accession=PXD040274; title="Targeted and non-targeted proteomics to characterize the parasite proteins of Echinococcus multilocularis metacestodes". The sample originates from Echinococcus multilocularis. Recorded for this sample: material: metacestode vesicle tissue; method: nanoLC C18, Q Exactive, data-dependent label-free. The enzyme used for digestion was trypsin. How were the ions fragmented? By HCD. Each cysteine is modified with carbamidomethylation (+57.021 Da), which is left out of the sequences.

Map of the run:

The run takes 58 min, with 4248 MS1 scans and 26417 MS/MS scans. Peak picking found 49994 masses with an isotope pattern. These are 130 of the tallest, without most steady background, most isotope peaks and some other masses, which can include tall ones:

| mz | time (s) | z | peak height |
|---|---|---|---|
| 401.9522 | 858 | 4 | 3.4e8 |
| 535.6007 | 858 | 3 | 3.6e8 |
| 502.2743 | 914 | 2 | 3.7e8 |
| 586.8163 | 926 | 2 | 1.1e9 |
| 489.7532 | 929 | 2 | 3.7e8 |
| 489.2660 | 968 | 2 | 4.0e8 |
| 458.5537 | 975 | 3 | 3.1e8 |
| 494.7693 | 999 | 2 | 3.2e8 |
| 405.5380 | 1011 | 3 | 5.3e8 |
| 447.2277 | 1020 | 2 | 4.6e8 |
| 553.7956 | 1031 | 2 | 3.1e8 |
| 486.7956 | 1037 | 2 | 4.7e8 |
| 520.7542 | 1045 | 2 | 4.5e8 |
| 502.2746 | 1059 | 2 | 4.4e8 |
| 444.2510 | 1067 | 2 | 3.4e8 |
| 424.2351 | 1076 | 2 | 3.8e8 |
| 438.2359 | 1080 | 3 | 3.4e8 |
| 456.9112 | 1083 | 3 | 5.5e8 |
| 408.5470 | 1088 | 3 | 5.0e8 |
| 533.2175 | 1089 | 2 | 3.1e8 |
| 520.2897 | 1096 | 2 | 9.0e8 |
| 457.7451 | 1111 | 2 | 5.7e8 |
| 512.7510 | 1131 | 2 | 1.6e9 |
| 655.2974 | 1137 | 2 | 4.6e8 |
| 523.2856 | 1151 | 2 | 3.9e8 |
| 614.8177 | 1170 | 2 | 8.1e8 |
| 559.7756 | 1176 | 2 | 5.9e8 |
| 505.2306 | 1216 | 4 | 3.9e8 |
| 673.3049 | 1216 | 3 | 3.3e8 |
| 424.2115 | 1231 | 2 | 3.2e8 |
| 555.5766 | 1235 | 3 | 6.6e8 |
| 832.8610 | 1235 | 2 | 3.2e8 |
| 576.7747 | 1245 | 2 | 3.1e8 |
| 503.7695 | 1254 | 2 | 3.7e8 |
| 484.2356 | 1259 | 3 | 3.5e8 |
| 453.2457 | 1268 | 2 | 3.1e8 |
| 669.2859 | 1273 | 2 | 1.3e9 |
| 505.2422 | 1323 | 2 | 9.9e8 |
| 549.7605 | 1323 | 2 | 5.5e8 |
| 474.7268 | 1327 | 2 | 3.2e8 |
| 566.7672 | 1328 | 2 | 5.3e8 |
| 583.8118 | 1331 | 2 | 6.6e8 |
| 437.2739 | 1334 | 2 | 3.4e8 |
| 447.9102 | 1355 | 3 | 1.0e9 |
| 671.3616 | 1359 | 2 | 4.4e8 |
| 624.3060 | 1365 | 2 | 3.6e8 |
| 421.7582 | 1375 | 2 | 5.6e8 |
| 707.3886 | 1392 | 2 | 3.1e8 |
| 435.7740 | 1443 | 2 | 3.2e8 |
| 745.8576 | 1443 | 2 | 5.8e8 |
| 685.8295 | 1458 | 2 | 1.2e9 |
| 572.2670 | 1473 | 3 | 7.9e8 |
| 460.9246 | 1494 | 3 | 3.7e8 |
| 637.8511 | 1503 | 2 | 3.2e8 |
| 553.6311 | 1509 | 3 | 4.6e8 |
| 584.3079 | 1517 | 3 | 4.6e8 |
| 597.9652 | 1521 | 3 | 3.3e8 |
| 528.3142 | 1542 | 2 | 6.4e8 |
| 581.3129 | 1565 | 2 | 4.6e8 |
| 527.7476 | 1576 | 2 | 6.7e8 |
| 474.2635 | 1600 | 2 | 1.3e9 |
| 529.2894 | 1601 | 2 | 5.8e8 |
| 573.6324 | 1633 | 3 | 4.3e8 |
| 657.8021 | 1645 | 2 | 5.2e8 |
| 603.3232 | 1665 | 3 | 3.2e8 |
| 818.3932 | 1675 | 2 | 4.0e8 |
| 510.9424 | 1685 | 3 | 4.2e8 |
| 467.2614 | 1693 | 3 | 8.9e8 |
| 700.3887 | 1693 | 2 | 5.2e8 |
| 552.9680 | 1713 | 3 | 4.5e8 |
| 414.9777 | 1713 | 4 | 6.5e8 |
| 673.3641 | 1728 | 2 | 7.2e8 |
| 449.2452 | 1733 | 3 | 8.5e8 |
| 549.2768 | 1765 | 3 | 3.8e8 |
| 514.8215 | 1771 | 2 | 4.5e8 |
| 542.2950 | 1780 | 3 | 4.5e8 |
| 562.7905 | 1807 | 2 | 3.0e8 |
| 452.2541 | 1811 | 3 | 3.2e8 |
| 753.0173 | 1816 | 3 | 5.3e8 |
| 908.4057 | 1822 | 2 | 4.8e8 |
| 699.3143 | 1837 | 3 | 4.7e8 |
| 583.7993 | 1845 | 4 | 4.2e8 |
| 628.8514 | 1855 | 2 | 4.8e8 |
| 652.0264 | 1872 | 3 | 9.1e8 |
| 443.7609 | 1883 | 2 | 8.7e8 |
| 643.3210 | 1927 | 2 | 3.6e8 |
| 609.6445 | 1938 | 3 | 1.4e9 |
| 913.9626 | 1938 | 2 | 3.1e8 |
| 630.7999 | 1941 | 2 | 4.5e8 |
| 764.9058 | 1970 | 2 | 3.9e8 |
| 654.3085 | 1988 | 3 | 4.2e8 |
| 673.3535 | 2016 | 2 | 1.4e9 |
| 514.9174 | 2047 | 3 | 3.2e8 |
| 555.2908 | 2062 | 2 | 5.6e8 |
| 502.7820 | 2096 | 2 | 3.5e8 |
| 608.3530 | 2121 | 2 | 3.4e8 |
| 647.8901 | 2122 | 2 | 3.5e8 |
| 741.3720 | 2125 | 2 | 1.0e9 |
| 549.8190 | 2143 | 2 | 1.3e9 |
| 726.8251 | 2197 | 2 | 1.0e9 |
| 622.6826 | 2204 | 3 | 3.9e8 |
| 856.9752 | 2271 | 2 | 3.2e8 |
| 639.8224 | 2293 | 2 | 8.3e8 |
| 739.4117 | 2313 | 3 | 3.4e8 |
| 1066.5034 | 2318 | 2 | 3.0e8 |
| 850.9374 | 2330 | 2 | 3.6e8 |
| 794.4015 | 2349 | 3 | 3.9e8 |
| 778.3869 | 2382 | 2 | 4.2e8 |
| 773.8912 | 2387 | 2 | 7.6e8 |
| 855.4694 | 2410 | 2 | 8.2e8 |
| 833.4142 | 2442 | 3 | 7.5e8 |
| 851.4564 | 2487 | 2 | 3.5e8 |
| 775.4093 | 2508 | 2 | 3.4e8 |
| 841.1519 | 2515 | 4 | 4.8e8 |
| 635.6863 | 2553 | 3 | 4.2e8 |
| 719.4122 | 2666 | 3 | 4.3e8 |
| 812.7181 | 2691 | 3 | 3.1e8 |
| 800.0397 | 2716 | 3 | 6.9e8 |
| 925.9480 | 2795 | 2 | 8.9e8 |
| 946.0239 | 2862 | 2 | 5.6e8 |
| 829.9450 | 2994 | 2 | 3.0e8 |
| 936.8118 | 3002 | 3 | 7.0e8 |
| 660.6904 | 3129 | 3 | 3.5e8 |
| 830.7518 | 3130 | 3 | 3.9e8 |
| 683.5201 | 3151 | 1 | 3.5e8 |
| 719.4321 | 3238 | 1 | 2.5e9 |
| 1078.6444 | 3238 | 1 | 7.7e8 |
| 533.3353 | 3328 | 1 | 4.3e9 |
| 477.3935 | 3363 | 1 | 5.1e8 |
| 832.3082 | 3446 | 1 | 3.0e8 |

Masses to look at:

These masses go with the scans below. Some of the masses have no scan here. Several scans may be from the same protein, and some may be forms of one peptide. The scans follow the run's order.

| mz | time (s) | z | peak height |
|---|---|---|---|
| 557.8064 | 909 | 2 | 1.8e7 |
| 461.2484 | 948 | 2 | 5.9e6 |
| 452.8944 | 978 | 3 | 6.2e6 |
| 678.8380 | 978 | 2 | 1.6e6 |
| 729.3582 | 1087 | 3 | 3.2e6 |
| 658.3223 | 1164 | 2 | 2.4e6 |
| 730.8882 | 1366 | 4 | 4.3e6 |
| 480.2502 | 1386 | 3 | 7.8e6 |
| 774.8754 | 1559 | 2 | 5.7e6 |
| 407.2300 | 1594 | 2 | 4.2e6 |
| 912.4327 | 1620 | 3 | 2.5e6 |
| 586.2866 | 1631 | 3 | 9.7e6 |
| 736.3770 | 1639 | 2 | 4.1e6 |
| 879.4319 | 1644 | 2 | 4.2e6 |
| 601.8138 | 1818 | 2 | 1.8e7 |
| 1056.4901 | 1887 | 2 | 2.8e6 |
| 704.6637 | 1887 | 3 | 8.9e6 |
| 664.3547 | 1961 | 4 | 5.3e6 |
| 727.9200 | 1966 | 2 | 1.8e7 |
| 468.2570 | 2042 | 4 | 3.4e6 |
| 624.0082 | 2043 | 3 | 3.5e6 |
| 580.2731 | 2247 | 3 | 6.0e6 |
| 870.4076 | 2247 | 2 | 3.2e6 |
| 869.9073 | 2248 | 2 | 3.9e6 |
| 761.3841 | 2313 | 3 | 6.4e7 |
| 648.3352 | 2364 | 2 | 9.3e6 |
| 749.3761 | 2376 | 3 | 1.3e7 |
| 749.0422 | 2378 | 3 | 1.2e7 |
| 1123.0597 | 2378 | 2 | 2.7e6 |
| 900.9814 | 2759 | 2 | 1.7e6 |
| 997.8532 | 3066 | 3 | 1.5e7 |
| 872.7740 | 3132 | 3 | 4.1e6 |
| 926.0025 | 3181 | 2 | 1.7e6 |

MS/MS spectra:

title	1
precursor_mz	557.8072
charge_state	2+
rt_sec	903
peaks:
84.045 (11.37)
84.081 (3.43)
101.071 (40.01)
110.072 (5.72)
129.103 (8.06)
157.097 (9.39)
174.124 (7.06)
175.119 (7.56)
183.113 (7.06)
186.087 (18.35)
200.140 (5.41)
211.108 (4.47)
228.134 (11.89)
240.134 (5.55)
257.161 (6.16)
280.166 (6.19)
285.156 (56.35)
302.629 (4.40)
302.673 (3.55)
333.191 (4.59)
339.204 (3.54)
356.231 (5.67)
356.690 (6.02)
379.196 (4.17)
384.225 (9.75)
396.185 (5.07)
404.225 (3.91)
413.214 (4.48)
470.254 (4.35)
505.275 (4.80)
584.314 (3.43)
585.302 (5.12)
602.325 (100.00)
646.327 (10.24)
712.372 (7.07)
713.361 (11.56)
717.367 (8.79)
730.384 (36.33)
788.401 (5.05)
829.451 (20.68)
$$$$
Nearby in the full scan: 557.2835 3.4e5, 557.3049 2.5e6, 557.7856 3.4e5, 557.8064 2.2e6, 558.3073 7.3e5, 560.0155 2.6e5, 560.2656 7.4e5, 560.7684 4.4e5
Assignment: VGQVQPTAGTR at M+1 - high, 99%
Peaks accounted for:
| m/z | ion |
|---|---|
| 84.045 | immonium Q-NH3 |
| 101.071 | immonium Q |
| 129.103 | a(2) |
| 157.097 | b(2) |
| 175.119 | y(1) |
| 186.087 | GQ internal |
| 200.140 | QV-CO internal |
| 228.134 | QV internal |
| 257.161 | a(3) |
| 285.156 | b(3) |
| 333.191 | y(3) |
| 356.231 | a(4) |
| 356.690 | y(7)-H2O++ |
| 384.225 | b(4) |
| 404.225 | y(4) |
| 413.214 | GQVQ internal |
| 470.254 | y(9)-H2O++ |
| 505.275 | y(5) |
| 584.314 | y(6)-H2O |
| 585.302 | y(6)-NH3 |
| 602.325 | y(6) |
| 712.372 | y(7)-H2O |
| 713.361 | y(7)-NH3 |
| 730.384 | y(7) |
| 829.451 | y(8) |

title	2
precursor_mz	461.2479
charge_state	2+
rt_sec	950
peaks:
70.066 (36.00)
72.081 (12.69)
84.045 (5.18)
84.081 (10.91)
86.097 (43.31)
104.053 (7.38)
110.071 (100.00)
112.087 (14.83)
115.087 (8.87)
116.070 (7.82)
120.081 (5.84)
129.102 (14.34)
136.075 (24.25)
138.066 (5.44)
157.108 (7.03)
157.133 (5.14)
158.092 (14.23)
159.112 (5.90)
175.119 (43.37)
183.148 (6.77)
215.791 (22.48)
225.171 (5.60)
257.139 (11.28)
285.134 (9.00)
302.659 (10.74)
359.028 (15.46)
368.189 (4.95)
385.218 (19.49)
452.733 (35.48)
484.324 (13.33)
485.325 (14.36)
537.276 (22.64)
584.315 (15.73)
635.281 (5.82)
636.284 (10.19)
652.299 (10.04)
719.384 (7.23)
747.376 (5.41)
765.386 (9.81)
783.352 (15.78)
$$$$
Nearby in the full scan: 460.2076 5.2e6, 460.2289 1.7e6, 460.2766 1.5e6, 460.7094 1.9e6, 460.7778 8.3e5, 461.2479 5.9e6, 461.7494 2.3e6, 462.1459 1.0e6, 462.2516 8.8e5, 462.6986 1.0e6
Assignment: RLDAAGYR - high, 99%
Peaks accounted for:
| m/z | ion |
|---|---|
| 86.097 | immonium L/I |
| 112.087 | immonium R-NH3 |
| 136.075 | immonium Y |
| 157.108 | y(1)-H2O |
| 158.092 | y(1)-NH3 |
| 175.119 | y(1) |
| 368.189 | b(3)-NH3 |
| 385.218 | b(3) |
| 452.733 | parent-NH3++ |
| 537.276 | y(5) |
| 584.315 | b(6) |
| 635.281 | y(6)-NH3 |
| 652.299 | y(6) |
| 719.384 | a(7) |
| 747.376 | b(7) |
| 765.386 | y(7) |

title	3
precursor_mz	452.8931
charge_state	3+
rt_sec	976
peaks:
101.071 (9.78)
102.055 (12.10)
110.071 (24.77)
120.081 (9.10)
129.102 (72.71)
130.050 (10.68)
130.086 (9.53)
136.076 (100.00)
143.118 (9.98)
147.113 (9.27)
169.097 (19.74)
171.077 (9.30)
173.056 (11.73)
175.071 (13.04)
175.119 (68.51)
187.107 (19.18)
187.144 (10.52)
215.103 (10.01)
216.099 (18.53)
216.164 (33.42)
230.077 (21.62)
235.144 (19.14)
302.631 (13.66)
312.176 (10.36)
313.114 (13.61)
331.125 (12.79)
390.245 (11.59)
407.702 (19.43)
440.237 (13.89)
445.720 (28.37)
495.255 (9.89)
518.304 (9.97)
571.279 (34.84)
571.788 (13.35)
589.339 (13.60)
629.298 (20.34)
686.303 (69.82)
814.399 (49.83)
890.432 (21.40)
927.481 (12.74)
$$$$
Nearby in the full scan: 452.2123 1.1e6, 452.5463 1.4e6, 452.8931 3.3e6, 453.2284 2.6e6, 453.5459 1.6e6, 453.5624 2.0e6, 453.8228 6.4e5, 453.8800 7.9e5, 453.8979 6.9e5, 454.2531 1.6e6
Assignment: VDNTLKDMQHR - high, 99%
Peaks accounted for:
| m/z | ion |
|---|---|
| 101.071 | immonium Q |
| 110.071 | immonium H |
| 175.119 | y(1) |
| 187.107 | a(2) |
| 215.103 | b(2) |
| 216.099 | NT internal |
| 230.077 | DN internal |
| 312.176 | y(2) |
| 313.114 | DNT-H2O internal |
| 331.125 | DNT internal |
| 407.702 | y(6)++ |
| 440.237 | y(3) |
| 571.279 | y(4) |
| 571.788 | y(9)++ |
| 629.298 | y(10)++ |
| 686.303 | y(5) |
| 814.399 | y(6) |
| 927.481 | y(7) |

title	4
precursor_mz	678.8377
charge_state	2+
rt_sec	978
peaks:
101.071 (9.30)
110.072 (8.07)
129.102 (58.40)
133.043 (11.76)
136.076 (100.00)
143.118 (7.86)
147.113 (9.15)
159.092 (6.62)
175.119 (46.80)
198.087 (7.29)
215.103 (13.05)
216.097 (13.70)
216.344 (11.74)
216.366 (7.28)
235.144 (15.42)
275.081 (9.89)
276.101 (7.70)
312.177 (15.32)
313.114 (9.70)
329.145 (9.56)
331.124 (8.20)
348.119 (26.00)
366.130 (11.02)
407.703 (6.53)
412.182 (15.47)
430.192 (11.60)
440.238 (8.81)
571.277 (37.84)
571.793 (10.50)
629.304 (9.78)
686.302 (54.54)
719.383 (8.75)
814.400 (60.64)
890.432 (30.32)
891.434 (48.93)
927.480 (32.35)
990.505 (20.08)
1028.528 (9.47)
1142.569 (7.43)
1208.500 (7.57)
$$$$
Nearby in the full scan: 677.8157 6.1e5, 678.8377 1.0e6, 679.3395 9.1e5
Same neutral mass as scan 3, in a different charge state and at about the same time. Recurring here: that scan's y(3), y(4), y(5), y(6), y(6)++, y(7), y(9)++ and y(10)++.
Assignment: VDNTLKDMQHR - high, 99%
Peaks accounted for:
| m/z | ion |
|---|---|
| 101.071 | immonium Q |
| 110.072 | immonium H |
| 175.119 | y(1) |
| 198.087 | NT-H2O internal |
| 215.103 | b(2) |
| 216.097 | NT internal |
| 312.177 | y(2) |
| 313.114 | DNT-H2O internal |
| 329.145 | b(3) |
| 331.124 | DNT internal |
| 407.703 | y(6)++ |
| 412.182 | b(4)-H2O |
| 430.192 | b(4) |
| 440.238 | y(3) |
| 571.277 | y(4) |
| 571.793 | y(9)++ |
| 629.304 | y(10)++ |
| 686.302 | y(5) |
| 814.400 | y(6) |
| 927.480 | y(7) |
| 1028.528 | y(8) |
| 1142.569 | y(9) |

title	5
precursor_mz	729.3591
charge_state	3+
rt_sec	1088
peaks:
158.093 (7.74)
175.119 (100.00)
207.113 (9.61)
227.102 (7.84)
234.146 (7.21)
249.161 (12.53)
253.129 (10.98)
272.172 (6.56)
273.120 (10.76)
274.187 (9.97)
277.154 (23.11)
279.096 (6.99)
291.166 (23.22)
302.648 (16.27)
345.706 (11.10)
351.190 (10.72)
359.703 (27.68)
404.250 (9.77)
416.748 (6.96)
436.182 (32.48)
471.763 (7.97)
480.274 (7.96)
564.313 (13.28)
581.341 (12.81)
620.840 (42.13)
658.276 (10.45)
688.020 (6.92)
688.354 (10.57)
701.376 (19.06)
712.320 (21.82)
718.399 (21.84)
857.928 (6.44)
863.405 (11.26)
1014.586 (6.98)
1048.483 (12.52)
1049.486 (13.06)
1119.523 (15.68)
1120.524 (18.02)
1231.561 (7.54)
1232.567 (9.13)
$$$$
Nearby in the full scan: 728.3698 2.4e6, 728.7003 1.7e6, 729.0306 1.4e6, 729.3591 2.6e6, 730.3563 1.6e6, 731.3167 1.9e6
Assignment: no reliable match

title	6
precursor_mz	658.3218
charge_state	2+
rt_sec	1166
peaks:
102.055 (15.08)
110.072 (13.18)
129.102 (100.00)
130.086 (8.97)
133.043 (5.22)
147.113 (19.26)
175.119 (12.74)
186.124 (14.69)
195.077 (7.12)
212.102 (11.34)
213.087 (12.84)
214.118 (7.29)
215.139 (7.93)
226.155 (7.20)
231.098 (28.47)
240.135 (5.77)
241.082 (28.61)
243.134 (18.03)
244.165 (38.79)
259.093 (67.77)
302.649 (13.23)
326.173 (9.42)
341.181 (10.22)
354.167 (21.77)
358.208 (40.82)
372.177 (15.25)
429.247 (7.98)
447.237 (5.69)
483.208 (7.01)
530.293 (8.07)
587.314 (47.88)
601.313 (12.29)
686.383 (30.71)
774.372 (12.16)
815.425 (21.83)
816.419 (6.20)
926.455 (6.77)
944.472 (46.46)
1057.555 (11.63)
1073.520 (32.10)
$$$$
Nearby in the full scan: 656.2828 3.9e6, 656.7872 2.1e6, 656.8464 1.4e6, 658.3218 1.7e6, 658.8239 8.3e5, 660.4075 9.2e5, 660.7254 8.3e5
Assignment: EEIEEVGTANPK - high, 99%
Peaks accounted for:
| m/z | ion |
|---|---|
| 102.055 | a(1) |
| 129.102 | y(1)-H2O |
| 130.086 | y(1)-NH3 |
| 147.113 | y(1) |
| 212.102 | NP internal |
| 215.139 | EI-CO internal |
| 226.155 | y(2)-H2O |
| 231.098 | a(2) |
| 241.082 | b(2)-H2O |
| 243.134 | EI internal |
| 244.165 | y(2) |
| 259.093 | b(2) |
| 341.181 | y(3)-NH3 |
| 354.167 | b(3)-H2O |
| 358.208 | y(3) |
| 372.177 | b(3) |
| 429.247 | y(4) |
| 483.208 | b(4)-H2O |
| 530.293 | y(5) |
| 587.314 | y(6) |
| 686.383 | y(7) |
| 815.425 | y(8) |
| 926.455 | y(9)-H2O |
| 944.472 | y(9) |
| 1057.555 | y(10) |

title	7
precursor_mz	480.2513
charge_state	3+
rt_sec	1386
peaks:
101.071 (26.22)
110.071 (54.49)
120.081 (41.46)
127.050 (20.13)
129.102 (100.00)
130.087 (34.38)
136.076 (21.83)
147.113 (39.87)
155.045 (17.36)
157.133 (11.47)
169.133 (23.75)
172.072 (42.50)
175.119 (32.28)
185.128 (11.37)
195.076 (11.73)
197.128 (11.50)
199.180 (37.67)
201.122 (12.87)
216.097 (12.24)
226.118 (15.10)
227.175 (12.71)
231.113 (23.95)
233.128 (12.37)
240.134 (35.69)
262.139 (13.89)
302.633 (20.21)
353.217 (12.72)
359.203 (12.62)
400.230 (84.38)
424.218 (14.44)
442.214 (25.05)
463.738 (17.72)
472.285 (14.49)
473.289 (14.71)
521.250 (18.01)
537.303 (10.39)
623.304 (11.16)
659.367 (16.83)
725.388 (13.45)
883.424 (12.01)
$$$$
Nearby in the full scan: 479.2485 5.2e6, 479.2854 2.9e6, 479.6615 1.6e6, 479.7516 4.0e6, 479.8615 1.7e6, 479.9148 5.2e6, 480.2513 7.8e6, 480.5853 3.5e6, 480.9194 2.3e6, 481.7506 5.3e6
Assignment: GNIIDGGSHGLGVDK - fairly high, 90%
Peaks accounted for:
| m/z | ion |
|---|---|
| 110.071 | immonium H |
| 129.102 | y(1)-H2O |
| 130.087 | y(1)-NH3 |
| 147.113 | y(1) |
| 155.045 | b(2)-NH3 |
| 172.072 | b(2) |
| 262.139 | y(2) |
| 463.738 | y(10)++ |
| 521.250 | y(11)++ |
| 725.388 | y(7) |

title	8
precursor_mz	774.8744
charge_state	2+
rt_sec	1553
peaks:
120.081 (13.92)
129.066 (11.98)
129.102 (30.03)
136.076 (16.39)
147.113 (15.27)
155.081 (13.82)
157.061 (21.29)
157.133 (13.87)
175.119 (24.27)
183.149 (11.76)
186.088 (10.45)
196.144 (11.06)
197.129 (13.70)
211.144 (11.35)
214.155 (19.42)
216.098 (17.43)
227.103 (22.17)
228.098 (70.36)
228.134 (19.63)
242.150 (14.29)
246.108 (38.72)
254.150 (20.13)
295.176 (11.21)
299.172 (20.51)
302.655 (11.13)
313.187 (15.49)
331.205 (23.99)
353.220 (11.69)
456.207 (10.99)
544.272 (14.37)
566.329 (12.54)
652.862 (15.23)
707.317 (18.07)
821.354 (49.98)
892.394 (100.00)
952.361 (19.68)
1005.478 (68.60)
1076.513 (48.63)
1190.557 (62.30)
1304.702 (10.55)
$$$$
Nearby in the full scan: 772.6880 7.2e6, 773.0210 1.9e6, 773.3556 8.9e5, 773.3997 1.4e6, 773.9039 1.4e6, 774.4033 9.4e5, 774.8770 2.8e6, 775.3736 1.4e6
Assignment: SSAINALANSCEGVR - high, 99%
Peaks accounted for:
| m/z | ion |
|---|---|
| 157.061 | b(2)-H2O |
| 175.119 | y(1) |
| 186.088 | NA internal |
| 228.098 | b(3)-H2O |
| 228.134 | IN internal |
| 246.108 | b(3) |
| 299.172 | AIN internal |
| 331.205 | y(3) |
| 456.207 | b(5)-NH3 |
| 544.272 | b(6) |
| 707.317 | y(6) |
| 821.354 | y(7) |
| 892.394 | y(8) |
| 1005.478 | y(9) |
| 1076.513 | y(10) |
| 1190.557 | y(11) |

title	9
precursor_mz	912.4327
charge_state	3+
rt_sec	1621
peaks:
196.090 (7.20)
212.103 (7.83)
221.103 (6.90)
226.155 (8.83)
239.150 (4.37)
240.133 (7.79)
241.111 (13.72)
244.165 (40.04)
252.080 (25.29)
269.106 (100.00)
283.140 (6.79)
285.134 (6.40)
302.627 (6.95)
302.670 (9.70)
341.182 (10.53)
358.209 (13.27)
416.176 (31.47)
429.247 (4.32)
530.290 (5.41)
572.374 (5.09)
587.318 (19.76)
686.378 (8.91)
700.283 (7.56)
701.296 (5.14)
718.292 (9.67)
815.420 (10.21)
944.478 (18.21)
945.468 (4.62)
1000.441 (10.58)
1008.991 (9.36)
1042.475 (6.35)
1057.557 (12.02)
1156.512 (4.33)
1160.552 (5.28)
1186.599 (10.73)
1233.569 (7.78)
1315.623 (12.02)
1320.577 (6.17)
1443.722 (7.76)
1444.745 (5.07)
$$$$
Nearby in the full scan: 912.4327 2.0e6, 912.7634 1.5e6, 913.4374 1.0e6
Assignment: MHFSNTPNAYQKEEIEEVGTANPK at M+1 - high, 99%
Peaks accounted for:
| m/z | ion |
|---|---|
| 212.103 | PN internal |
| 226.155 | y(2)-H2O |
| 241.111 | a(2) |
| 244.165 | y(2) |
| 269.106 | b(2) |
| 283.140 | PNA internal |
| 285.134 | HF internal |
| 341.182 | y(3)-NH3 |
| 358.209 | y(3) |
| 416.176 | b(3) |
| 429.247 | y(4) |
| 530.290 | y(5) |
| 587.318 | y(6) |
| 686.378 | y(7) |
| 700.283 | b(6)-H2O |
| 718.292 | b(6) |
| 815.420 | y(8) |
| 944.478 | y(9) |
| 1000.441 | b(9) |
| 1008.991 | y(18)++ |
| 1057.557 | y(10) |
| 1186.599 | y(11) |
| 1233.569 | y(22)++ |
| 1315.623 | y(12) |
| 1443.722 | y(13) |

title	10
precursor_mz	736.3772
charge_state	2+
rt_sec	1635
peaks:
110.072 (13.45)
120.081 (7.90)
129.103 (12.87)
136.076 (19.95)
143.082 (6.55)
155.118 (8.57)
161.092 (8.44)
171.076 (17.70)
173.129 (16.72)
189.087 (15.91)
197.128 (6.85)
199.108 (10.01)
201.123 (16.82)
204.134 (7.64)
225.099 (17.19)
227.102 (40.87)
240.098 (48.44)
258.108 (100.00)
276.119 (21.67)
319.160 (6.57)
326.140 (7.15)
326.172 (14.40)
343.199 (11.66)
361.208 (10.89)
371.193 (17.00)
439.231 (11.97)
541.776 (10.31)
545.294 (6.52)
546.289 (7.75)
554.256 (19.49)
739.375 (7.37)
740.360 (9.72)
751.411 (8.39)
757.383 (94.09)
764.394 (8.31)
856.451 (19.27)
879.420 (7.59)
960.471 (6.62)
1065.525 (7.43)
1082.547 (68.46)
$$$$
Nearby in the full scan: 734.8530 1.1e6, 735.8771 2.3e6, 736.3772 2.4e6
Assignment: TSSIPEVPNNIDGK at M+1 - high, 99%
Peaks accounted for:
| m/z | ion |
|---|---|
| 129.103 | y(1)-H2O |
| 161.092 | a(2) |
| 171.076 | b(2)-H2O |
| 173.129 | SI-CO internal |
| 189.087 | b(2) |
| 197.128 | VP internal |
| 199.108 | PE-CO internal |
| 201.123 | SI internal |
| 204.134 | y(2) |
| 227.102 | PE internal |
| 258.108 | b(3)-H2O |
| 276.119 | b(3) |
| 319.160 | y(3) |
| 326.172 | PEV internal |
| 371.193 | b(4)-H2O |
| 439.231 | PNNI internal |
| 541.776 | y(10)++ |
| 546.289 | y(5) |
| 554.256 | PNNID internal |
| 739.375 | y(7)-H2O |
| 740.360 | y(7)-NH3 |
| 757.383 | y(7) |
| 856.451 | y(8) |
| 1065.525 | y(10)-NH3 |
| 1082.547 | y(10) |

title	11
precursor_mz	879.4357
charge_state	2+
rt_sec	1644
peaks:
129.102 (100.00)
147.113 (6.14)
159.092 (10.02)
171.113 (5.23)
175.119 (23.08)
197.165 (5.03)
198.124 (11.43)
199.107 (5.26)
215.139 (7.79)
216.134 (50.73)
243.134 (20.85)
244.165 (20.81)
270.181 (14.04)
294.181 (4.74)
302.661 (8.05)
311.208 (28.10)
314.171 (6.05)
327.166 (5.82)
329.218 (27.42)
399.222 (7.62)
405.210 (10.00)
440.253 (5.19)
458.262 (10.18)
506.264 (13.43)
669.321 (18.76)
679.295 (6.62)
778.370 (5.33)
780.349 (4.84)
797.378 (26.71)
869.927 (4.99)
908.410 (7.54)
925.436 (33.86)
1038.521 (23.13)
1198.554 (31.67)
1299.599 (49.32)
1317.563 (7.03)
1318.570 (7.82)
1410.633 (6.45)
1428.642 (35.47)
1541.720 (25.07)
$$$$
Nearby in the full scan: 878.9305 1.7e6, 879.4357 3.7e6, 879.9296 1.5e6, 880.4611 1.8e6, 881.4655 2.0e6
Assignment: SKLETCLQQYTTER at M+1 - high, 99%
Peaks accounted for:
| m/z | ion |
|---|---|
| 175.119 | y(1) |
| 198.124 | b(2)-H2O |
| 199.107 | b(2)-NH3 |
| 215.139 | LE-CO internal |
| 216.134 | b(2) |
| 243.134 | LE internal |
| 311.208 | b(3)-H2O |
| 329.218 | b(3) |
| 405.210 | y(3) |
| 440.253 | b(4)-H2O |
| 458.262 | b(4) |
| 669.321 | y(5) |
| 780.349 | y(6)-NH3 |
| 797.378 | y(6) |
| 869.927 | parent-H2O++ |
| 908.410 | y(7)-NH3 |
| 925.436 | y(7) |
| 1038.521 | y(8) |
| 1198.554 | y(9) |
| 1299.599 | y(10) |
| 1410.633 | y(11)-H2O |
| 1428.642 | y(11) |
| 1541.720 | y(12) |

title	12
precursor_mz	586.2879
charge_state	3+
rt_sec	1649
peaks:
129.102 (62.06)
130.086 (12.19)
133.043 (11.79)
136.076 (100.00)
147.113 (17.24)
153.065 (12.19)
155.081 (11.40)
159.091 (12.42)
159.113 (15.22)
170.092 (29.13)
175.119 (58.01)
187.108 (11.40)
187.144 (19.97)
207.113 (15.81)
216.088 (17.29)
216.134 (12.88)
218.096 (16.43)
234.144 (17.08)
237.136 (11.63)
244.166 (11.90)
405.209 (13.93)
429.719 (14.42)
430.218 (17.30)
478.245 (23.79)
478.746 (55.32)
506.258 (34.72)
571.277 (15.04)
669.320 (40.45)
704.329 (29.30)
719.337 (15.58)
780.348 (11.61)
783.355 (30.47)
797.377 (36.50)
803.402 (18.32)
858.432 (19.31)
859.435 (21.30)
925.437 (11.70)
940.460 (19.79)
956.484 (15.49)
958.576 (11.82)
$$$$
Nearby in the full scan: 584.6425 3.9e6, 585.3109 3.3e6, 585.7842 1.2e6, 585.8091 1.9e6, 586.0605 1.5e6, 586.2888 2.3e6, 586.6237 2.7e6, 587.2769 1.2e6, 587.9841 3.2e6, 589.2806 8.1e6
Assignment: SKLETCLQQYTTER - high, 99%
Peaks accounted for:
| m/z | ion |
|---|---|
| 133.043 | immonium C(cam) |
| 136.076 | immonium Y |
| 175.119 | y(1) |
| 216.134 | b(2) |
| 405.209 | y(3) |
| 506.258 | y(4) |
| 669.320 | y(5) |
| 719.337 | b(6) |
| 780.348 | y(6)-NH3 |
| 783.355 | b(13)-NH3++ |
| 797.377 | y(6) |
| 925.437 | y(7) |

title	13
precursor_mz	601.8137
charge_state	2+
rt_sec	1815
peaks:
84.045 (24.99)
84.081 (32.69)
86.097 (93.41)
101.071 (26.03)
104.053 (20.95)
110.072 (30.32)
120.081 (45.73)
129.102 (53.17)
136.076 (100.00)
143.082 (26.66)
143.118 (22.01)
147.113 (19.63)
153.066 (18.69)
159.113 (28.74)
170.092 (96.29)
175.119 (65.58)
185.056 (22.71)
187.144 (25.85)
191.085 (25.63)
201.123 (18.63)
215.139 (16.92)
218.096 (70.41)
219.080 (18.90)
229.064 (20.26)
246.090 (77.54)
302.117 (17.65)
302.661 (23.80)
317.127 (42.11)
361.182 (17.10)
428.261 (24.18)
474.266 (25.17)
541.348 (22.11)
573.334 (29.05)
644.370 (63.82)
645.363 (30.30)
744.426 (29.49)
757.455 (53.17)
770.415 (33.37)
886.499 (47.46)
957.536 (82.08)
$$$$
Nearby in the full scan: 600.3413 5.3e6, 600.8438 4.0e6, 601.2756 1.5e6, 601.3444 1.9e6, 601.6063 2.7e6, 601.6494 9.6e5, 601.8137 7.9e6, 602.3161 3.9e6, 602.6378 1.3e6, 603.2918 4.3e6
Assignment: NMAEIAVIGER - high, 99%
Peaks accounted for:
| m/z | ion |
|---|---|
| 84.045 | immonium E-H2O |
| 86.097 | immonium L/I |
| 104.053 | immonium M |
| 175.119 | y(1) |
| 218.096 | a(2) |
| 229.064 | b(2)-NH3 |
| 246.090 | b(2) |
| 317.127 | b(3) |
| 361.182 | y(3) |
| 474.266 | y(4) |
| 573.334 | y(5) |
| 644.370 | y(6) |
| 757.455 | y(7) |
| 886.499 | y(8) |
| 957.536 | y(9) |

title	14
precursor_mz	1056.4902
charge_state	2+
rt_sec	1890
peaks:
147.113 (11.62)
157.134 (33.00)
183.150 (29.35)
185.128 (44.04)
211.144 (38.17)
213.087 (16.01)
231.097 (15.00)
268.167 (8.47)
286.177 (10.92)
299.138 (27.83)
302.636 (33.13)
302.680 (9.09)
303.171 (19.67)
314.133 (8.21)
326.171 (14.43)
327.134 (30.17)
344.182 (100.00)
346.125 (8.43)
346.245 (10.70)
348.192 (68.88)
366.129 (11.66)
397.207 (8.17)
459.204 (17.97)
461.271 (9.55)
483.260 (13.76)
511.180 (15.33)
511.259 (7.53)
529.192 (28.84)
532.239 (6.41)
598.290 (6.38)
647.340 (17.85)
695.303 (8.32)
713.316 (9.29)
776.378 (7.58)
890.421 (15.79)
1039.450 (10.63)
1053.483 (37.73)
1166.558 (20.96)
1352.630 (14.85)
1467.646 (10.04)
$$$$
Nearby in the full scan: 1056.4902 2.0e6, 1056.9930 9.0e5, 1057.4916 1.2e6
Assignment: ALTETEDWIYNEGEDAKK - high, 99%
Peaks accounted for:
| m/z | ion |
|---|---|
| 147.113 | y(1) |
| 157.134 | a(2) |
| 185.128 | b(2) |
| 268.167 | b(3)-H2O |
| 286.177 | b(3) |
| 326.171 | LTE-H2O internal |
| 344.182 | LTE internal |
| 346.125 | TED internal |
| 346.245 | y(3) |
| 397.207 | b(4)-H2O |
| 461.271 | y(4) |
| 647.340 | y(6) |
| 776.378 | y(7) |
| 890.421 | y(8) |
| 1053.483 | y(9) |
| 1166.558 | y(10) |

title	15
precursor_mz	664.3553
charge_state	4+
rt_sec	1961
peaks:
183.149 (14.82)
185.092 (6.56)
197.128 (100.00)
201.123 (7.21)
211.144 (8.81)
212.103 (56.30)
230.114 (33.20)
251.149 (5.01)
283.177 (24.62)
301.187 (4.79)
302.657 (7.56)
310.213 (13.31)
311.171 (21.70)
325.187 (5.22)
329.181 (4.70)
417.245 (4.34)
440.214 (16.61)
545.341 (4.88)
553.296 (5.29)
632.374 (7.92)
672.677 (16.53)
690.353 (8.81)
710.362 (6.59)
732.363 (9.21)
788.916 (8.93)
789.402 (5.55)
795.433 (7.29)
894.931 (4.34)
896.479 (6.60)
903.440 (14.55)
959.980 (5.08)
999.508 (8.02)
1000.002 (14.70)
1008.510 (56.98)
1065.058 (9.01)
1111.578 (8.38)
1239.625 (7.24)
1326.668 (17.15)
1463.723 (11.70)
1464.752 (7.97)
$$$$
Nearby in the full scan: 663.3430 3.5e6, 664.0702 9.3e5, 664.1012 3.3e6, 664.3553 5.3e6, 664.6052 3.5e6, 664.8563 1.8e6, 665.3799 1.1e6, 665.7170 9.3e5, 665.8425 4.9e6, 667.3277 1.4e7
Assignment: GATVPVIPINDLHSQNTTYSKLER at M+1 - high, 99%
Peaks accounted for:
| m/z | ion |
|---|---|
| 183.149 | IP-CO internal |
| 197.128 | VP internal |
| 201.123 | TV internal |
| 211.144 | IP internal |
| 212.103 | b(3)-H2O |
| 230.114 | b(3) |
| 251.149 | LH internal |
| 301.187 | a(4) |
| 310.213 | PVI internal |
| 311.171 | b(4)-H2O |
| 325.187 | PIN internal |
| 329.181 | b(4) |
| 417.245 | y(3) |
| 440.214 | PIND internal |
| 545.341 | y(4) |
| 553.296 | PINDL internal |
| 632.374 | y(5) |
| 672.677 | y(17)+++ |
| 690.353 | PINDLH internal |
| 710.362 | y(18)+++ |
| 732.363 | y(12)++ |
| 788.916 | y(13)++ |
| 795.433 | y(6) |
| 894.931 | y(15)-NH3++ |
| 896.479 | y(7) |
| 903.440 | y(15)++ |
| 959.980 | y(16)++ |
| 999.508 | y(17)-H2O++ |
| 1000.002 | y(17)-NH3++ |
| 1008.510 | y(17)++ |
| 1065.058 | y(18)++ |
| 1111.578 | y(9) |
| 1239.625 | y(10) |
| 1326.668 | y(11) |
| 1463.723 | y(12) |

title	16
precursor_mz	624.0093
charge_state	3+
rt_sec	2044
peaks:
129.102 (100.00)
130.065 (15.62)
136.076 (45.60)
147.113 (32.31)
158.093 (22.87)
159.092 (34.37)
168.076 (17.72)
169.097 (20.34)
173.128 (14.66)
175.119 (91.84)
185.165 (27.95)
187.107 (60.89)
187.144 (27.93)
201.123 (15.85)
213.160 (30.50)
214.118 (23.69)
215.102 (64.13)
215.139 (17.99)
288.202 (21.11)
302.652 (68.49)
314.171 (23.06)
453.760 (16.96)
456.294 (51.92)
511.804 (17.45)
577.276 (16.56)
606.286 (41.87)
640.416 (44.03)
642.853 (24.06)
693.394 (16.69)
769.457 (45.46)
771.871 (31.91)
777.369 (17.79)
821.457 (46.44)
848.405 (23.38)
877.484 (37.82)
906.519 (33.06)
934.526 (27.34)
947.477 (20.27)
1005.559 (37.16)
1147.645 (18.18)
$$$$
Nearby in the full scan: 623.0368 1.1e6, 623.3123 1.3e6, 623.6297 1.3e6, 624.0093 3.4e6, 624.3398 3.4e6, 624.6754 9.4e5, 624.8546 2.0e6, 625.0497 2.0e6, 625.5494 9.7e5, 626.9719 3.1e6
Assignment: QGWTLHAAVHEALPAIR - high, 99%
Peaks accounted for:
| m/z | ion |
|---|---|
| 158.093 | a(2) |
| 159.092 | immonium W |
| 168.076 | b(2)-H2O |
| 175.119 | y(1) |
| 288.202 | y(2) |
| 314.171 | EAL internal |
| 453.760 | y(8)++ |
| 456.294 | y(4) |
| 640.416 | y(6) |
| 642.853 | y(12)++ |
| 769.457 | y(7) |
| 777.369 | b(7)-NH3 |
| 848.405 | b(8)-NH3 |
| 906.519 | y(8) |
| 947.477 | b(9)-NH3 |
| 1147.645 | y(11) |

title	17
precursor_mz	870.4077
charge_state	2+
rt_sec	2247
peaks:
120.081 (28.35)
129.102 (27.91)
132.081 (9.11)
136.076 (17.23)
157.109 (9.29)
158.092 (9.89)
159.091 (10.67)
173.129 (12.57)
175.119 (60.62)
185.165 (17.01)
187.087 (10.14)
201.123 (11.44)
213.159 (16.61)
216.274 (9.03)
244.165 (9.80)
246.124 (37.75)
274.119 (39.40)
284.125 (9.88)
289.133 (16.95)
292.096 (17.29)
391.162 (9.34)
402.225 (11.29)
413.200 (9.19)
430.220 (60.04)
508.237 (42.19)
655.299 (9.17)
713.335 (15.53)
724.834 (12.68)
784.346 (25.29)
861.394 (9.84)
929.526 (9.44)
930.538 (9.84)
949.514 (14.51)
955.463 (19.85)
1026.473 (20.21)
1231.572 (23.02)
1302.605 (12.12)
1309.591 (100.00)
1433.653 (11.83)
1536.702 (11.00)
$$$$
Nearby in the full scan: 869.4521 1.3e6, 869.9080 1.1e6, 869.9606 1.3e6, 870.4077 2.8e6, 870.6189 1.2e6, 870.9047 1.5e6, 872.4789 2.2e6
Assignment: SWRPGELEFEAMMR at M+1 - high, 99%
Peaks accounted for:
| m/z | ion |
|---|---|
| 120.081 | immonium F |
| 157.109 | y(1)-H2O |
| 158.092 | y(1)-NH3 |
| 159.091 | immonium W |
| 175.119 | y(1) |
| 246.124 | a(2) |
| 274.119 | b(2) |
| 284.125 | PGE internal |
| 289.133 | y(2)-NH3 |
| 402.225 | a(3) |
| 430.220 | b(3) |
| 508.237 | y(4) |
| 655.299 | y(11)++ |
| 713.335 | b(6) |
| 724.834 | y(12)-NH3++ |
| 784.346 | y(6) |
| 861.394 | parent-NH3++ |
| 955.463 | b(8) |
| 1026.473 | y(8) |
| 1231.572 | b(10) |
| 1302.605 | b(11) |
| 1309.591 | y(11) |
| 1433.653 | b(12) |

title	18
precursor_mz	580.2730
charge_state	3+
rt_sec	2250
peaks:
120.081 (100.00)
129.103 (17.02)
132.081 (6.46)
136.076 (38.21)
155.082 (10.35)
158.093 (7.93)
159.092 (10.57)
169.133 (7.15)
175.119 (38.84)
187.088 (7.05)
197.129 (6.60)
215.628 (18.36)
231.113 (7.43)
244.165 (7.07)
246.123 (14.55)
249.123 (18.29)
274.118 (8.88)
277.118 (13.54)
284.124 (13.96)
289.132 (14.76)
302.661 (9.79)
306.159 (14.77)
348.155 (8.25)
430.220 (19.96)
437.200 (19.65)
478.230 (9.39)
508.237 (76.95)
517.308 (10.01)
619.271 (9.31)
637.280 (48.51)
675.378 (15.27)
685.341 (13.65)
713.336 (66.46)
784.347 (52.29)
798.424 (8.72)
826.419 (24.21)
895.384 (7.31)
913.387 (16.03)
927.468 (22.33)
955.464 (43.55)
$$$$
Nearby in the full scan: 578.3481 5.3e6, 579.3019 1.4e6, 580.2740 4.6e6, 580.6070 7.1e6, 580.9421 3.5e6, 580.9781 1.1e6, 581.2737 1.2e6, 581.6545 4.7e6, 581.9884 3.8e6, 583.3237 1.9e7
Assignment: SWRPGELEFEAMMR - high, 99%
Peaks accounted for:
| m/z | ion |
|---|---|
| 120.081 | immonium F |
| 155.082 | PG internal |
| 158.093 | y(1)-NH3 |
| 159.092 | immonium W |
| 175.119 | y(1) |
| 246.123 | a(2) |
| 249.123 | EF-CO internal |
| 274.118 | b(2) |
| 277.118 | EF internal |
| 284.124 | PGE internal |
| 289.132 | y(2)-NH3 |
| 306.159 | y(2) |
| 348.155 | FEA internal |
| 430.220 | b(3) |
| 437.200 | y(3) |
| 478.230 | b(8)++ |
| 508.237 | y(4) |
| 619.271 | y(5)-H2O |
| 637.280 | y(5) |
| 685.341 | a(6) |
| 713.336 | b(6) |
| 784.347 | y(6) |
| 798.424 | a(7) |
| 826.419 | b(7) |
| 895.384 | y(7)-H2O |
| 913.387 | y(7) |
| 927.468 | a(8) |
| 955.464 | b(8) |

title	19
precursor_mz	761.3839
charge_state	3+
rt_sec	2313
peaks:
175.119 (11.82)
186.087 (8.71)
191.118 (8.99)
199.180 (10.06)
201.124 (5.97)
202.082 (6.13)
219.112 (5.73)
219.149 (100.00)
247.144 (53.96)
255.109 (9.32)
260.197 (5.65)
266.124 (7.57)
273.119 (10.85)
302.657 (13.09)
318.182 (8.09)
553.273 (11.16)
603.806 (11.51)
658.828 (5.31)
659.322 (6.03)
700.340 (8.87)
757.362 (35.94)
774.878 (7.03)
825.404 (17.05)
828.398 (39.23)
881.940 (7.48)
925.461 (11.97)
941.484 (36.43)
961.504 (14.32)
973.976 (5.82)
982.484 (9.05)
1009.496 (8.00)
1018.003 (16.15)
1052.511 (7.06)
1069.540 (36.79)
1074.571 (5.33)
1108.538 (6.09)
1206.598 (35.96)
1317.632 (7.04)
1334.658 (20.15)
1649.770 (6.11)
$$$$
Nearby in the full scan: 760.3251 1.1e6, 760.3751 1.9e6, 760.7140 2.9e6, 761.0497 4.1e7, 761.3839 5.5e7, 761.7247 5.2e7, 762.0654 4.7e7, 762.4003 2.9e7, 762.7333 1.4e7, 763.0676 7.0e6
Assignment: unassigned

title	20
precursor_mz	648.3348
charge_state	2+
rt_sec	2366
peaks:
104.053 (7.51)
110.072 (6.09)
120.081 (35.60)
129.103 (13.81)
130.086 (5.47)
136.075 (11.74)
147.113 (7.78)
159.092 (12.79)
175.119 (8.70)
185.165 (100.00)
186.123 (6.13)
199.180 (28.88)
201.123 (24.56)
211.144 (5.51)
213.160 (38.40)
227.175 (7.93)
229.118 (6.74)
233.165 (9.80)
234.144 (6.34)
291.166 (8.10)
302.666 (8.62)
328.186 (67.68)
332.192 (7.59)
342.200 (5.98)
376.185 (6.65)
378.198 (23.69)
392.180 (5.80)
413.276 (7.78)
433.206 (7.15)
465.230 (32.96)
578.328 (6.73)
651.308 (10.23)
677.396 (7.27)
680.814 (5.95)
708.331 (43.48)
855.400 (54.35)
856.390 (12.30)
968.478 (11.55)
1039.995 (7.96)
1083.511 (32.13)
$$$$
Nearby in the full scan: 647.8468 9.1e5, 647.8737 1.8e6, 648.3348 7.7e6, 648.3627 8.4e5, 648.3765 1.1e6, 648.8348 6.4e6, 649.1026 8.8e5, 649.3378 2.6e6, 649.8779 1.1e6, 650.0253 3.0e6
Assignment: LVDIFGWSSGSK - high, 99%
Peaks accounted for:
| m/z | ion |
|---|---|
| 120.081 | immonium F |
| 129.103 | y(1)-H2O |
| 130.086 | y(1)-NH3 |
| 147.113 | y(1) |
| 159.092 | immonium W |
| 185.165 | a(2) |
| 201.123 | DI-CO internal |
| 213.160 | b(2) |
| 229.118 | DI internal |
| 234.144 | y(2) |
| 291.166 | y(3) |
| 328.186 | b(3) |
| 376.185 | DIF internal |
| 378.198 | y(4) |
| 433.206 | DIFG internal |
| 465.230 | y(5) |
| 651.308 | y(6) |
| 708.331 | y(7) |
| 855.400 | y(8) |
| 968.478 | y(9) |
| 1083.511 | y(10) |

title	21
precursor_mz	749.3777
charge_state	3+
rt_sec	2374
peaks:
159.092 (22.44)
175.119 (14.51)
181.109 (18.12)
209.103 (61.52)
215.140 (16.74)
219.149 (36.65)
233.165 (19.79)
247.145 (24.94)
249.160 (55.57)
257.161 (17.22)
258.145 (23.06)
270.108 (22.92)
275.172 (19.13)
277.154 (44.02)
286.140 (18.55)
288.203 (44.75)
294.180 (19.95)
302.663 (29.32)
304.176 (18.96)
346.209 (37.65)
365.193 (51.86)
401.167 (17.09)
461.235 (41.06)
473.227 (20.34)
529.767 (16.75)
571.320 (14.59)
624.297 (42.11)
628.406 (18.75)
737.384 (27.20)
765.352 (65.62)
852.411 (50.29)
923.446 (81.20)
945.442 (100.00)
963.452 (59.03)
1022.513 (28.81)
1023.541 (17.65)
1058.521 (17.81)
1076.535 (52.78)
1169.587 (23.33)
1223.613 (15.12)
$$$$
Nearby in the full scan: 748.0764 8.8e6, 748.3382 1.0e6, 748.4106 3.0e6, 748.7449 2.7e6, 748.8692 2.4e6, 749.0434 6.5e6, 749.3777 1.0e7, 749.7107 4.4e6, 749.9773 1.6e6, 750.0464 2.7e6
Assignment: NLHPTSDPTIFVADLYDAQK at M+1 - high, 99%
Peaks accounted for:
| m/z | ion |
|---|---|
| 215.140 | TI internal |
| 219.149 | FV-CO internal |
| 247.145 | FV internal |
| 249.160 | LY-CO internal |
| 257.161 | y(2)-H2O |
| 258.145 | y(2)-NH3 |
| 275.172 | y(2) |
| 277.154 | LY internal |
| 286.140 | PTS internal |
| 346.209 | y(3) |
| 365.193 | b(3) |
| 401.167 | PTSD internal |
| 461.235 | y(4) |
| 473.227 | b(9)-H2O++ |
| 529.767 | b(10)-H2O++ |
| 624.297 | y(5) |
| 737.384 | y(6) |
| 765.352 | b(7) |
| 852.411 | y(7) |
| 923.446 | y(8) |
| 945.442 | b(9)-H2O |
| 963.452 | b(9) |
| 1022.513 | y(9) |
| 1058.521 | b(10)-H2O |
| 1076.535 | b(10) |
| 1169.587 | y(10) |
| 1223.613 | b(11) |

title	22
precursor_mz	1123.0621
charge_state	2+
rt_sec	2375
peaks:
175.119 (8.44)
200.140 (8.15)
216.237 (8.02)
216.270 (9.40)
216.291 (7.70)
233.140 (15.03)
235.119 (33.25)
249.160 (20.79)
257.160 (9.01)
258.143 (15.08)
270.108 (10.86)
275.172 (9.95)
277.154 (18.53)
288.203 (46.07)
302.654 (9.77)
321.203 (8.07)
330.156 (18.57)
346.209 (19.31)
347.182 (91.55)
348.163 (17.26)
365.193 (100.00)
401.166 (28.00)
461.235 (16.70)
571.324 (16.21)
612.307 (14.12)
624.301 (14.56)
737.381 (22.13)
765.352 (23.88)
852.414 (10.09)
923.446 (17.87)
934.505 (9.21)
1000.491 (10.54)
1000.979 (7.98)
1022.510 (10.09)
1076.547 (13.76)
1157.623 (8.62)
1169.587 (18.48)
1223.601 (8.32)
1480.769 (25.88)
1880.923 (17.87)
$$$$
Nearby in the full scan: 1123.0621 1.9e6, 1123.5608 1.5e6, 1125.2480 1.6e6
Assignment: NLHPTSDPTIFVADLYDAQK - high, 99%
Peaks accounted for:
| m/z | ion |
|---|---|
| 200.140 | a(2) |
| 235.119 | HP internal |
| 249.160 | LY-CO internal |
| 257.160 | y(2)-H2O |
| 258.143 | y(2)-NH3 |
| 275.172 | y(2) |
| 277.154 | LY internal |
| 346.209 | y(3) |
| 347.182 | b(3)-H2O |
| 348.163 | b(3)-NH3 |
| 365.193 | b(3) |
| 401.166 | PTSD internal |
| 461.235 | y(4) |
| 612.307 | b(11)++ |
| 624.301 | y(5) |
| 737.381 | y(6) |
| 765.352 | b(7) |
| 852.414 | y(7) |
| 923.446 | y(8) |
| 1000.491 | y(18)-H2O++ |
| 1000.979 | y(18)-NH3++ |
| 1022.510 | y(9) |
| 1076.547 | b(10) |
| 1169.587 | y(10) |
| 1223.601 | b(11) |
| 1480.769 | y(13) |
| 1880.923 | y(17) |

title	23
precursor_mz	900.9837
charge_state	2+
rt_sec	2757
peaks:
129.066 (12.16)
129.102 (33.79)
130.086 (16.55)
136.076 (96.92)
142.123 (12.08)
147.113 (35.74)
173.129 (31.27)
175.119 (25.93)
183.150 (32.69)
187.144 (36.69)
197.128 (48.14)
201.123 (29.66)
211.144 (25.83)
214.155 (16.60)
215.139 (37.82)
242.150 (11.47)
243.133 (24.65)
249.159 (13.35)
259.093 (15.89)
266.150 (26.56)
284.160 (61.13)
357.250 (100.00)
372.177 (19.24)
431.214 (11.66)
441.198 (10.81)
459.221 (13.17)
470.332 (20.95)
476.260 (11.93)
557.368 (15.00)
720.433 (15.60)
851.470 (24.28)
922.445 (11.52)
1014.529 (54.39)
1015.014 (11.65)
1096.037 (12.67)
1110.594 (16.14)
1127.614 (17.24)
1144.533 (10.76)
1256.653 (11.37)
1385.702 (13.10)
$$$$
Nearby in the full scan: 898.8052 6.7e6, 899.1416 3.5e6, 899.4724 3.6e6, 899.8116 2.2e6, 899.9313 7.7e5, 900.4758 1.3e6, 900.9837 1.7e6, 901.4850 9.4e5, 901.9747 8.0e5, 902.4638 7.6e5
Assignment: ITSLEEIYMYSLPIK at M+1 - high, 99%
Peaks accounted for:
| m/z | ion |
|---|---|
| 129.102 | y(1)-H2O |
| 130.086 | y(1)-NH3 |
| 136.076 | immonium Y |
| 147.113 | y(1) |
| 173.129 | SL-CO internal |
| 183.150 | LP-CO internal |
| 187.144 | a(2) |
| 197.128 | b(2)-H2O |
| 201.123 | SL internal |
| 211.144 | LP internal |
| 215.139 | b(2) |
| 243.133 | LE internal |
| 259.093 | EE internal |
| 284.160 | b(3)-H2O |
| 357.250 | y(3) |
| 372.177 | LEE internal |
| 431.214 | TSLE internal |
| 470.332 | y(4) |
| 557.368 | y(5) |
| 720.433 | y(6) |
| 851.470 | y(7) |
| 1014.529 | y(8) |
| 1110.594 | y(9)-NH3 |
| 1127.614 | y(9) |
| 1256.653 | y(10) |
| 1385.702 | y(11) |

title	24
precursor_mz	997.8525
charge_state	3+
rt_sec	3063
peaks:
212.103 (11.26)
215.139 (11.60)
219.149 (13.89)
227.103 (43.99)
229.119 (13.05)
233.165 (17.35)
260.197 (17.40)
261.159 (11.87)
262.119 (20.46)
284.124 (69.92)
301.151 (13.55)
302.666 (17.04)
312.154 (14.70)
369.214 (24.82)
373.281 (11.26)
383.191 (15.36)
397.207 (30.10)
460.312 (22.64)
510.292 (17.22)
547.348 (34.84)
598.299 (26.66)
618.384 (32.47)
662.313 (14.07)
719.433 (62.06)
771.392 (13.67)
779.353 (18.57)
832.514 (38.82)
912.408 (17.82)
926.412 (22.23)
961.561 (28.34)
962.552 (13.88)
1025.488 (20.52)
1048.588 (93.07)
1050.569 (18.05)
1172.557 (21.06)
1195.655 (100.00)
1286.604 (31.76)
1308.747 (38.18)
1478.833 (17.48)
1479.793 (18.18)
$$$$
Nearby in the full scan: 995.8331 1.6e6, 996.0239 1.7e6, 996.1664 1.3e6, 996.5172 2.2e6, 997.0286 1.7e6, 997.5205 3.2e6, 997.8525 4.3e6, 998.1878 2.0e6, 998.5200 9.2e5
Assignment: VFKDGDSYLFNPEGLLFSEITASSLLK at M+1 - high, 99%
Peaks accounted for:
| m/z | ion |
|---|---|
| 212.103 | NP internal |
| 215.139 | IT internal |
| 219.149 | a(2) |
| 227.103 | PE internal |
| 233.165 | LF-CO internal |
| 260.197 | y(2) |
| 261.159 | LF internal |
| 262.119 | FN internal |
| 284.124 | PEG internal |
| 301.151 | KDG internal |
| 373.281 | y(3) |
| 397.207 | PEGL internal |
| 460.312 | y(4) |
| 510.292 | PEGLL internal |
| 547.348 | y(5) |
| 618.384 | y(6) |
| 662.313 | b(6) |
| 719.433 | y(7) |
| 832.514 | y(8) |
| 912.408 | b(8) |
| 961.561 | y(9) |
| 1025.488 | b(9) |
| 1048.588 | y(10) |
| 1172.557 | b(10) |
| 1195.655 | y(11) |
| 1286.604 | b(11) |
| 1308.747 | y(12) |
| 1478.833 | y(14) |

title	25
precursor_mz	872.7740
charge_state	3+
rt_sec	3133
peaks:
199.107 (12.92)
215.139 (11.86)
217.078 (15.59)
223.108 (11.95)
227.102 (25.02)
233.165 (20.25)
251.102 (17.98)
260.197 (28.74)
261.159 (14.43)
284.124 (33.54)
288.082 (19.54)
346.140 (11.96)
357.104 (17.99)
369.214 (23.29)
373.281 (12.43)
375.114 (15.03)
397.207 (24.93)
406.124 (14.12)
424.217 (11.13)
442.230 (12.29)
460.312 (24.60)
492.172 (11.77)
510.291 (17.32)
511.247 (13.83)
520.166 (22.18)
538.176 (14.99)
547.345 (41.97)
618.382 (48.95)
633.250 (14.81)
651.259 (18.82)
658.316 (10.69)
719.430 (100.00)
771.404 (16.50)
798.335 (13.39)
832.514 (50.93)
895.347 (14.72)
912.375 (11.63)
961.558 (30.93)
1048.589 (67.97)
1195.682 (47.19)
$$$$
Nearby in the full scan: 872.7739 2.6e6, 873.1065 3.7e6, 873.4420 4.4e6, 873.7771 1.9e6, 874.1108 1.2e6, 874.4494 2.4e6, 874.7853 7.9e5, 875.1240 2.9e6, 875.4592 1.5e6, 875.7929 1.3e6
Assignment: DGDSYLFNPEGLLFSEITASSLLK - high, 99%
Peaks accounted for:
| m/z | ion |
|---|---|
| 199.107 | PE-CO internal |
| 215.139 | IT internal |
| 223.108 | SY-CO internal |
| 227.102 | PE internal |
| 233.165 | LF-CO internal |
| 251.102 | SY internal |
| 260.197 | y(2) |
| 261.159 | LF internal |
| 284.124 | PEG internal |
| 288.082 | b(3) |
| 357.104 | b(4)-H2O |
| 373.281 | y(3) |
| 375.114 | b(4) |
| 397.207 | PEGL internal |
| 460.312 | y(4) |
| 510.291 | PEGLL internal |
| 520.166 | b(5)-H2O |
| 538.176 | b(5) |
| 547.345 | y(5) |
| 618.382 | y(6) |
| 633.250 | b(6)-H2O |
| 651.259 | b(6) |
| 719.430 | y(7) |
| 798.335 | b(7) |
| 832.514 | y(8) |
| 895.347 | b(8)-NH3 |
| 912.375 | b(8) |
| 961.558 | y(9) |
| 1048.589 | y(10) |

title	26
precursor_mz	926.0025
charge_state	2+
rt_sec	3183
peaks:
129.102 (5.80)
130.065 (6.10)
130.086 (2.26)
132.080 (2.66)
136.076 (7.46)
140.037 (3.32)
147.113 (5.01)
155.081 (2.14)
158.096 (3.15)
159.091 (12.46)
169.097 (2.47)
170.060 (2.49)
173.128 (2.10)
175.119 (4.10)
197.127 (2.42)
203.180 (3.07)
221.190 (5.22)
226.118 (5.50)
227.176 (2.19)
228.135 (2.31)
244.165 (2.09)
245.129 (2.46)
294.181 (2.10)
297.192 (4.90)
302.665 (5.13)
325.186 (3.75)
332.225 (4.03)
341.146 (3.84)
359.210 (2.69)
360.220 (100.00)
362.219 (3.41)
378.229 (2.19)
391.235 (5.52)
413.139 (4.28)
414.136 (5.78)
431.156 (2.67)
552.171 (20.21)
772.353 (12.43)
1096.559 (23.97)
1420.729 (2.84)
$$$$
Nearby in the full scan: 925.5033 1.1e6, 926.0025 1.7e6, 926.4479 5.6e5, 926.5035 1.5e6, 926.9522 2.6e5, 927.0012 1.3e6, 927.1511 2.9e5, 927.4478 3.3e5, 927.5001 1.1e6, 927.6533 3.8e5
Assignment: none found

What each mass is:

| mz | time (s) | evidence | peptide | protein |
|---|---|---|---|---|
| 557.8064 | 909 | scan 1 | VGQVQPTAGTR at M+1 | Nervous system adducin (A0A087W1R4) |
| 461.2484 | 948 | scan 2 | RLDAAGYR | Nervous system adducin (A0A087W1R4) |
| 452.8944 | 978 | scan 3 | VDNTLKDMQHR | Heat shock 70 kDa protein 4 (A0A068YEG5) |
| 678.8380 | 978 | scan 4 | VDNTLKDMQHR | Heat shock 70 kDa protein 4 (A0A068YEG5) |
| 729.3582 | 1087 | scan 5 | no label | - |
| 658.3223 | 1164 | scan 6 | EEIEEVGTANPK | Nervous system adducin (A0A087W1R4) |
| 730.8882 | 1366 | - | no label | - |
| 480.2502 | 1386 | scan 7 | GNIIDGGSHGLGVDK | Nervous system adducin (A0A087W1R4) |
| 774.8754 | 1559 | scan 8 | SSAINALANSCEGVR | Heat shock 70 kDa protein 4 (A0A068YEG5) |
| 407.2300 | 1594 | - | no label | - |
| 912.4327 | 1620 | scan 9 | MHFSNTPNAYQKEEIEEVGTANPK at M+1 | Nervous system adducin (A0A087W1R4) |
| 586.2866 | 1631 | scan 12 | SKLETCLQQYTTER | Heat shock 70 kDa protein 4 (A0A068YEG5) |
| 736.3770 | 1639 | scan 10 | TSSIPEVPNNIDGK at M+1 | Nervous system adducin (A0A087W1R4) |
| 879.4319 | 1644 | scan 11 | SKLETCLQQYTTER at M+1 | Heat shock 70 kDa protein 4 (A0A068YEG5) |
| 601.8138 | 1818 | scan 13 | NMAEIAVIGER | Nervous system adducin (A0A087W1R4) |
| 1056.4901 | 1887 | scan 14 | ALTETEDWIYNEGEDAKK | Heat shock 70 kDa protein 4 (A0A068YEG5) |
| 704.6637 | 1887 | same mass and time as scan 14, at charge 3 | ALTETEDWIYNEGEDAKK | Heat shock 70 kDa protein 4 (A0A068YEG5) |
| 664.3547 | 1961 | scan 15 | GATVPVIPINDLHSQNTTYSKLER at M+1 | Nervous system adducin (A0A087W1R4) |
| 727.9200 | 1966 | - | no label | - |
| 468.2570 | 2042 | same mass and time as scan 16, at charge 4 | QGWTLHAAVHEALPAIR | Nervous system adducin (A0A087W1R4) |
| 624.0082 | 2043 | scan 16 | QGWTLHAAVHEALPAIR | Nervous system adducin (A0A087W1R4) |
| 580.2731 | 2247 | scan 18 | SWRPGELEFEAMMR | Nervous system adducin (A0A087W1R4) |
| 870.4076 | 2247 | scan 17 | SWRPGELEFEAMMR at M+1 | Nervous system adducin (A0A087W1R4) |
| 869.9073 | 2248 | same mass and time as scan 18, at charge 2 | SWRPGELEFEAMMR | Nervous system adducin (A0A087W1R4) |
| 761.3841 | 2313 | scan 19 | no label | - |
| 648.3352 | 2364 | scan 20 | LVDIFGWSSGSK | Nervous system adducin (A0A087W1R4) |
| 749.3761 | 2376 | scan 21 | NLHPTSDPTIFVADLYDAQK at M+1 | Heat shock 70 kDa protein 4 (A0A068YEG5) |
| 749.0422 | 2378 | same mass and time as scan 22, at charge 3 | NLHPTSDPTIFVADLYDAQK | Heat shock 70 kDa protein 4 (A0A068YEG5) |
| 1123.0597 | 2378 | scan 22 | NLHPTSDPTIFVADLYDAQK | Heat shock 70 kDa protein 4 (A0A068YEG5) |
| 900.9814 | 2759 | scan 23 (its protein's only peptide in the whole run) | ITSLEEIYMYSLPIK at M+1 | Small ribosomal subunit protein uS5 (A0A068YBX4) (rests on one peptide) |
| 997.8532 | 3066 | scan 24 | VFKDGDSYLFNPEGLLFSEITASSLLK at M+1 | Nervous system adducin (A0A087W1R4) |
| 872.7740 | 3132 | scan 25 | DGDSYLFNPEGLLFSEITASSLLK | Nervous system adducin (A0A087W1R4) |
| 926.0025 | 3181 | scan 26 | no label | - |

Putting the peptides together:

- Scans 1, 2, 6, 7, 9, 10, 13, 15, 16, 17, 18, 20, 24 and 25: 13 peptides of Nervous system adducin (EmuJ_000240700, A0A087W1R4). These scans cover residues 100-123, 135-146, 153-179, 184-215, 266-276, 361-382, 389-413 and 472-495 of its 784 residues.
- Scans 3, 4, 8, 11, 12, 14, 21 and 22: 5 peptides of Heat shock 70 kDa protein 4 (EmuJ_000938600, A0A068YEG5). These scans cover residues 645-658, 666-683, 711-725, 749-759 and 769-788 of its 789 residues.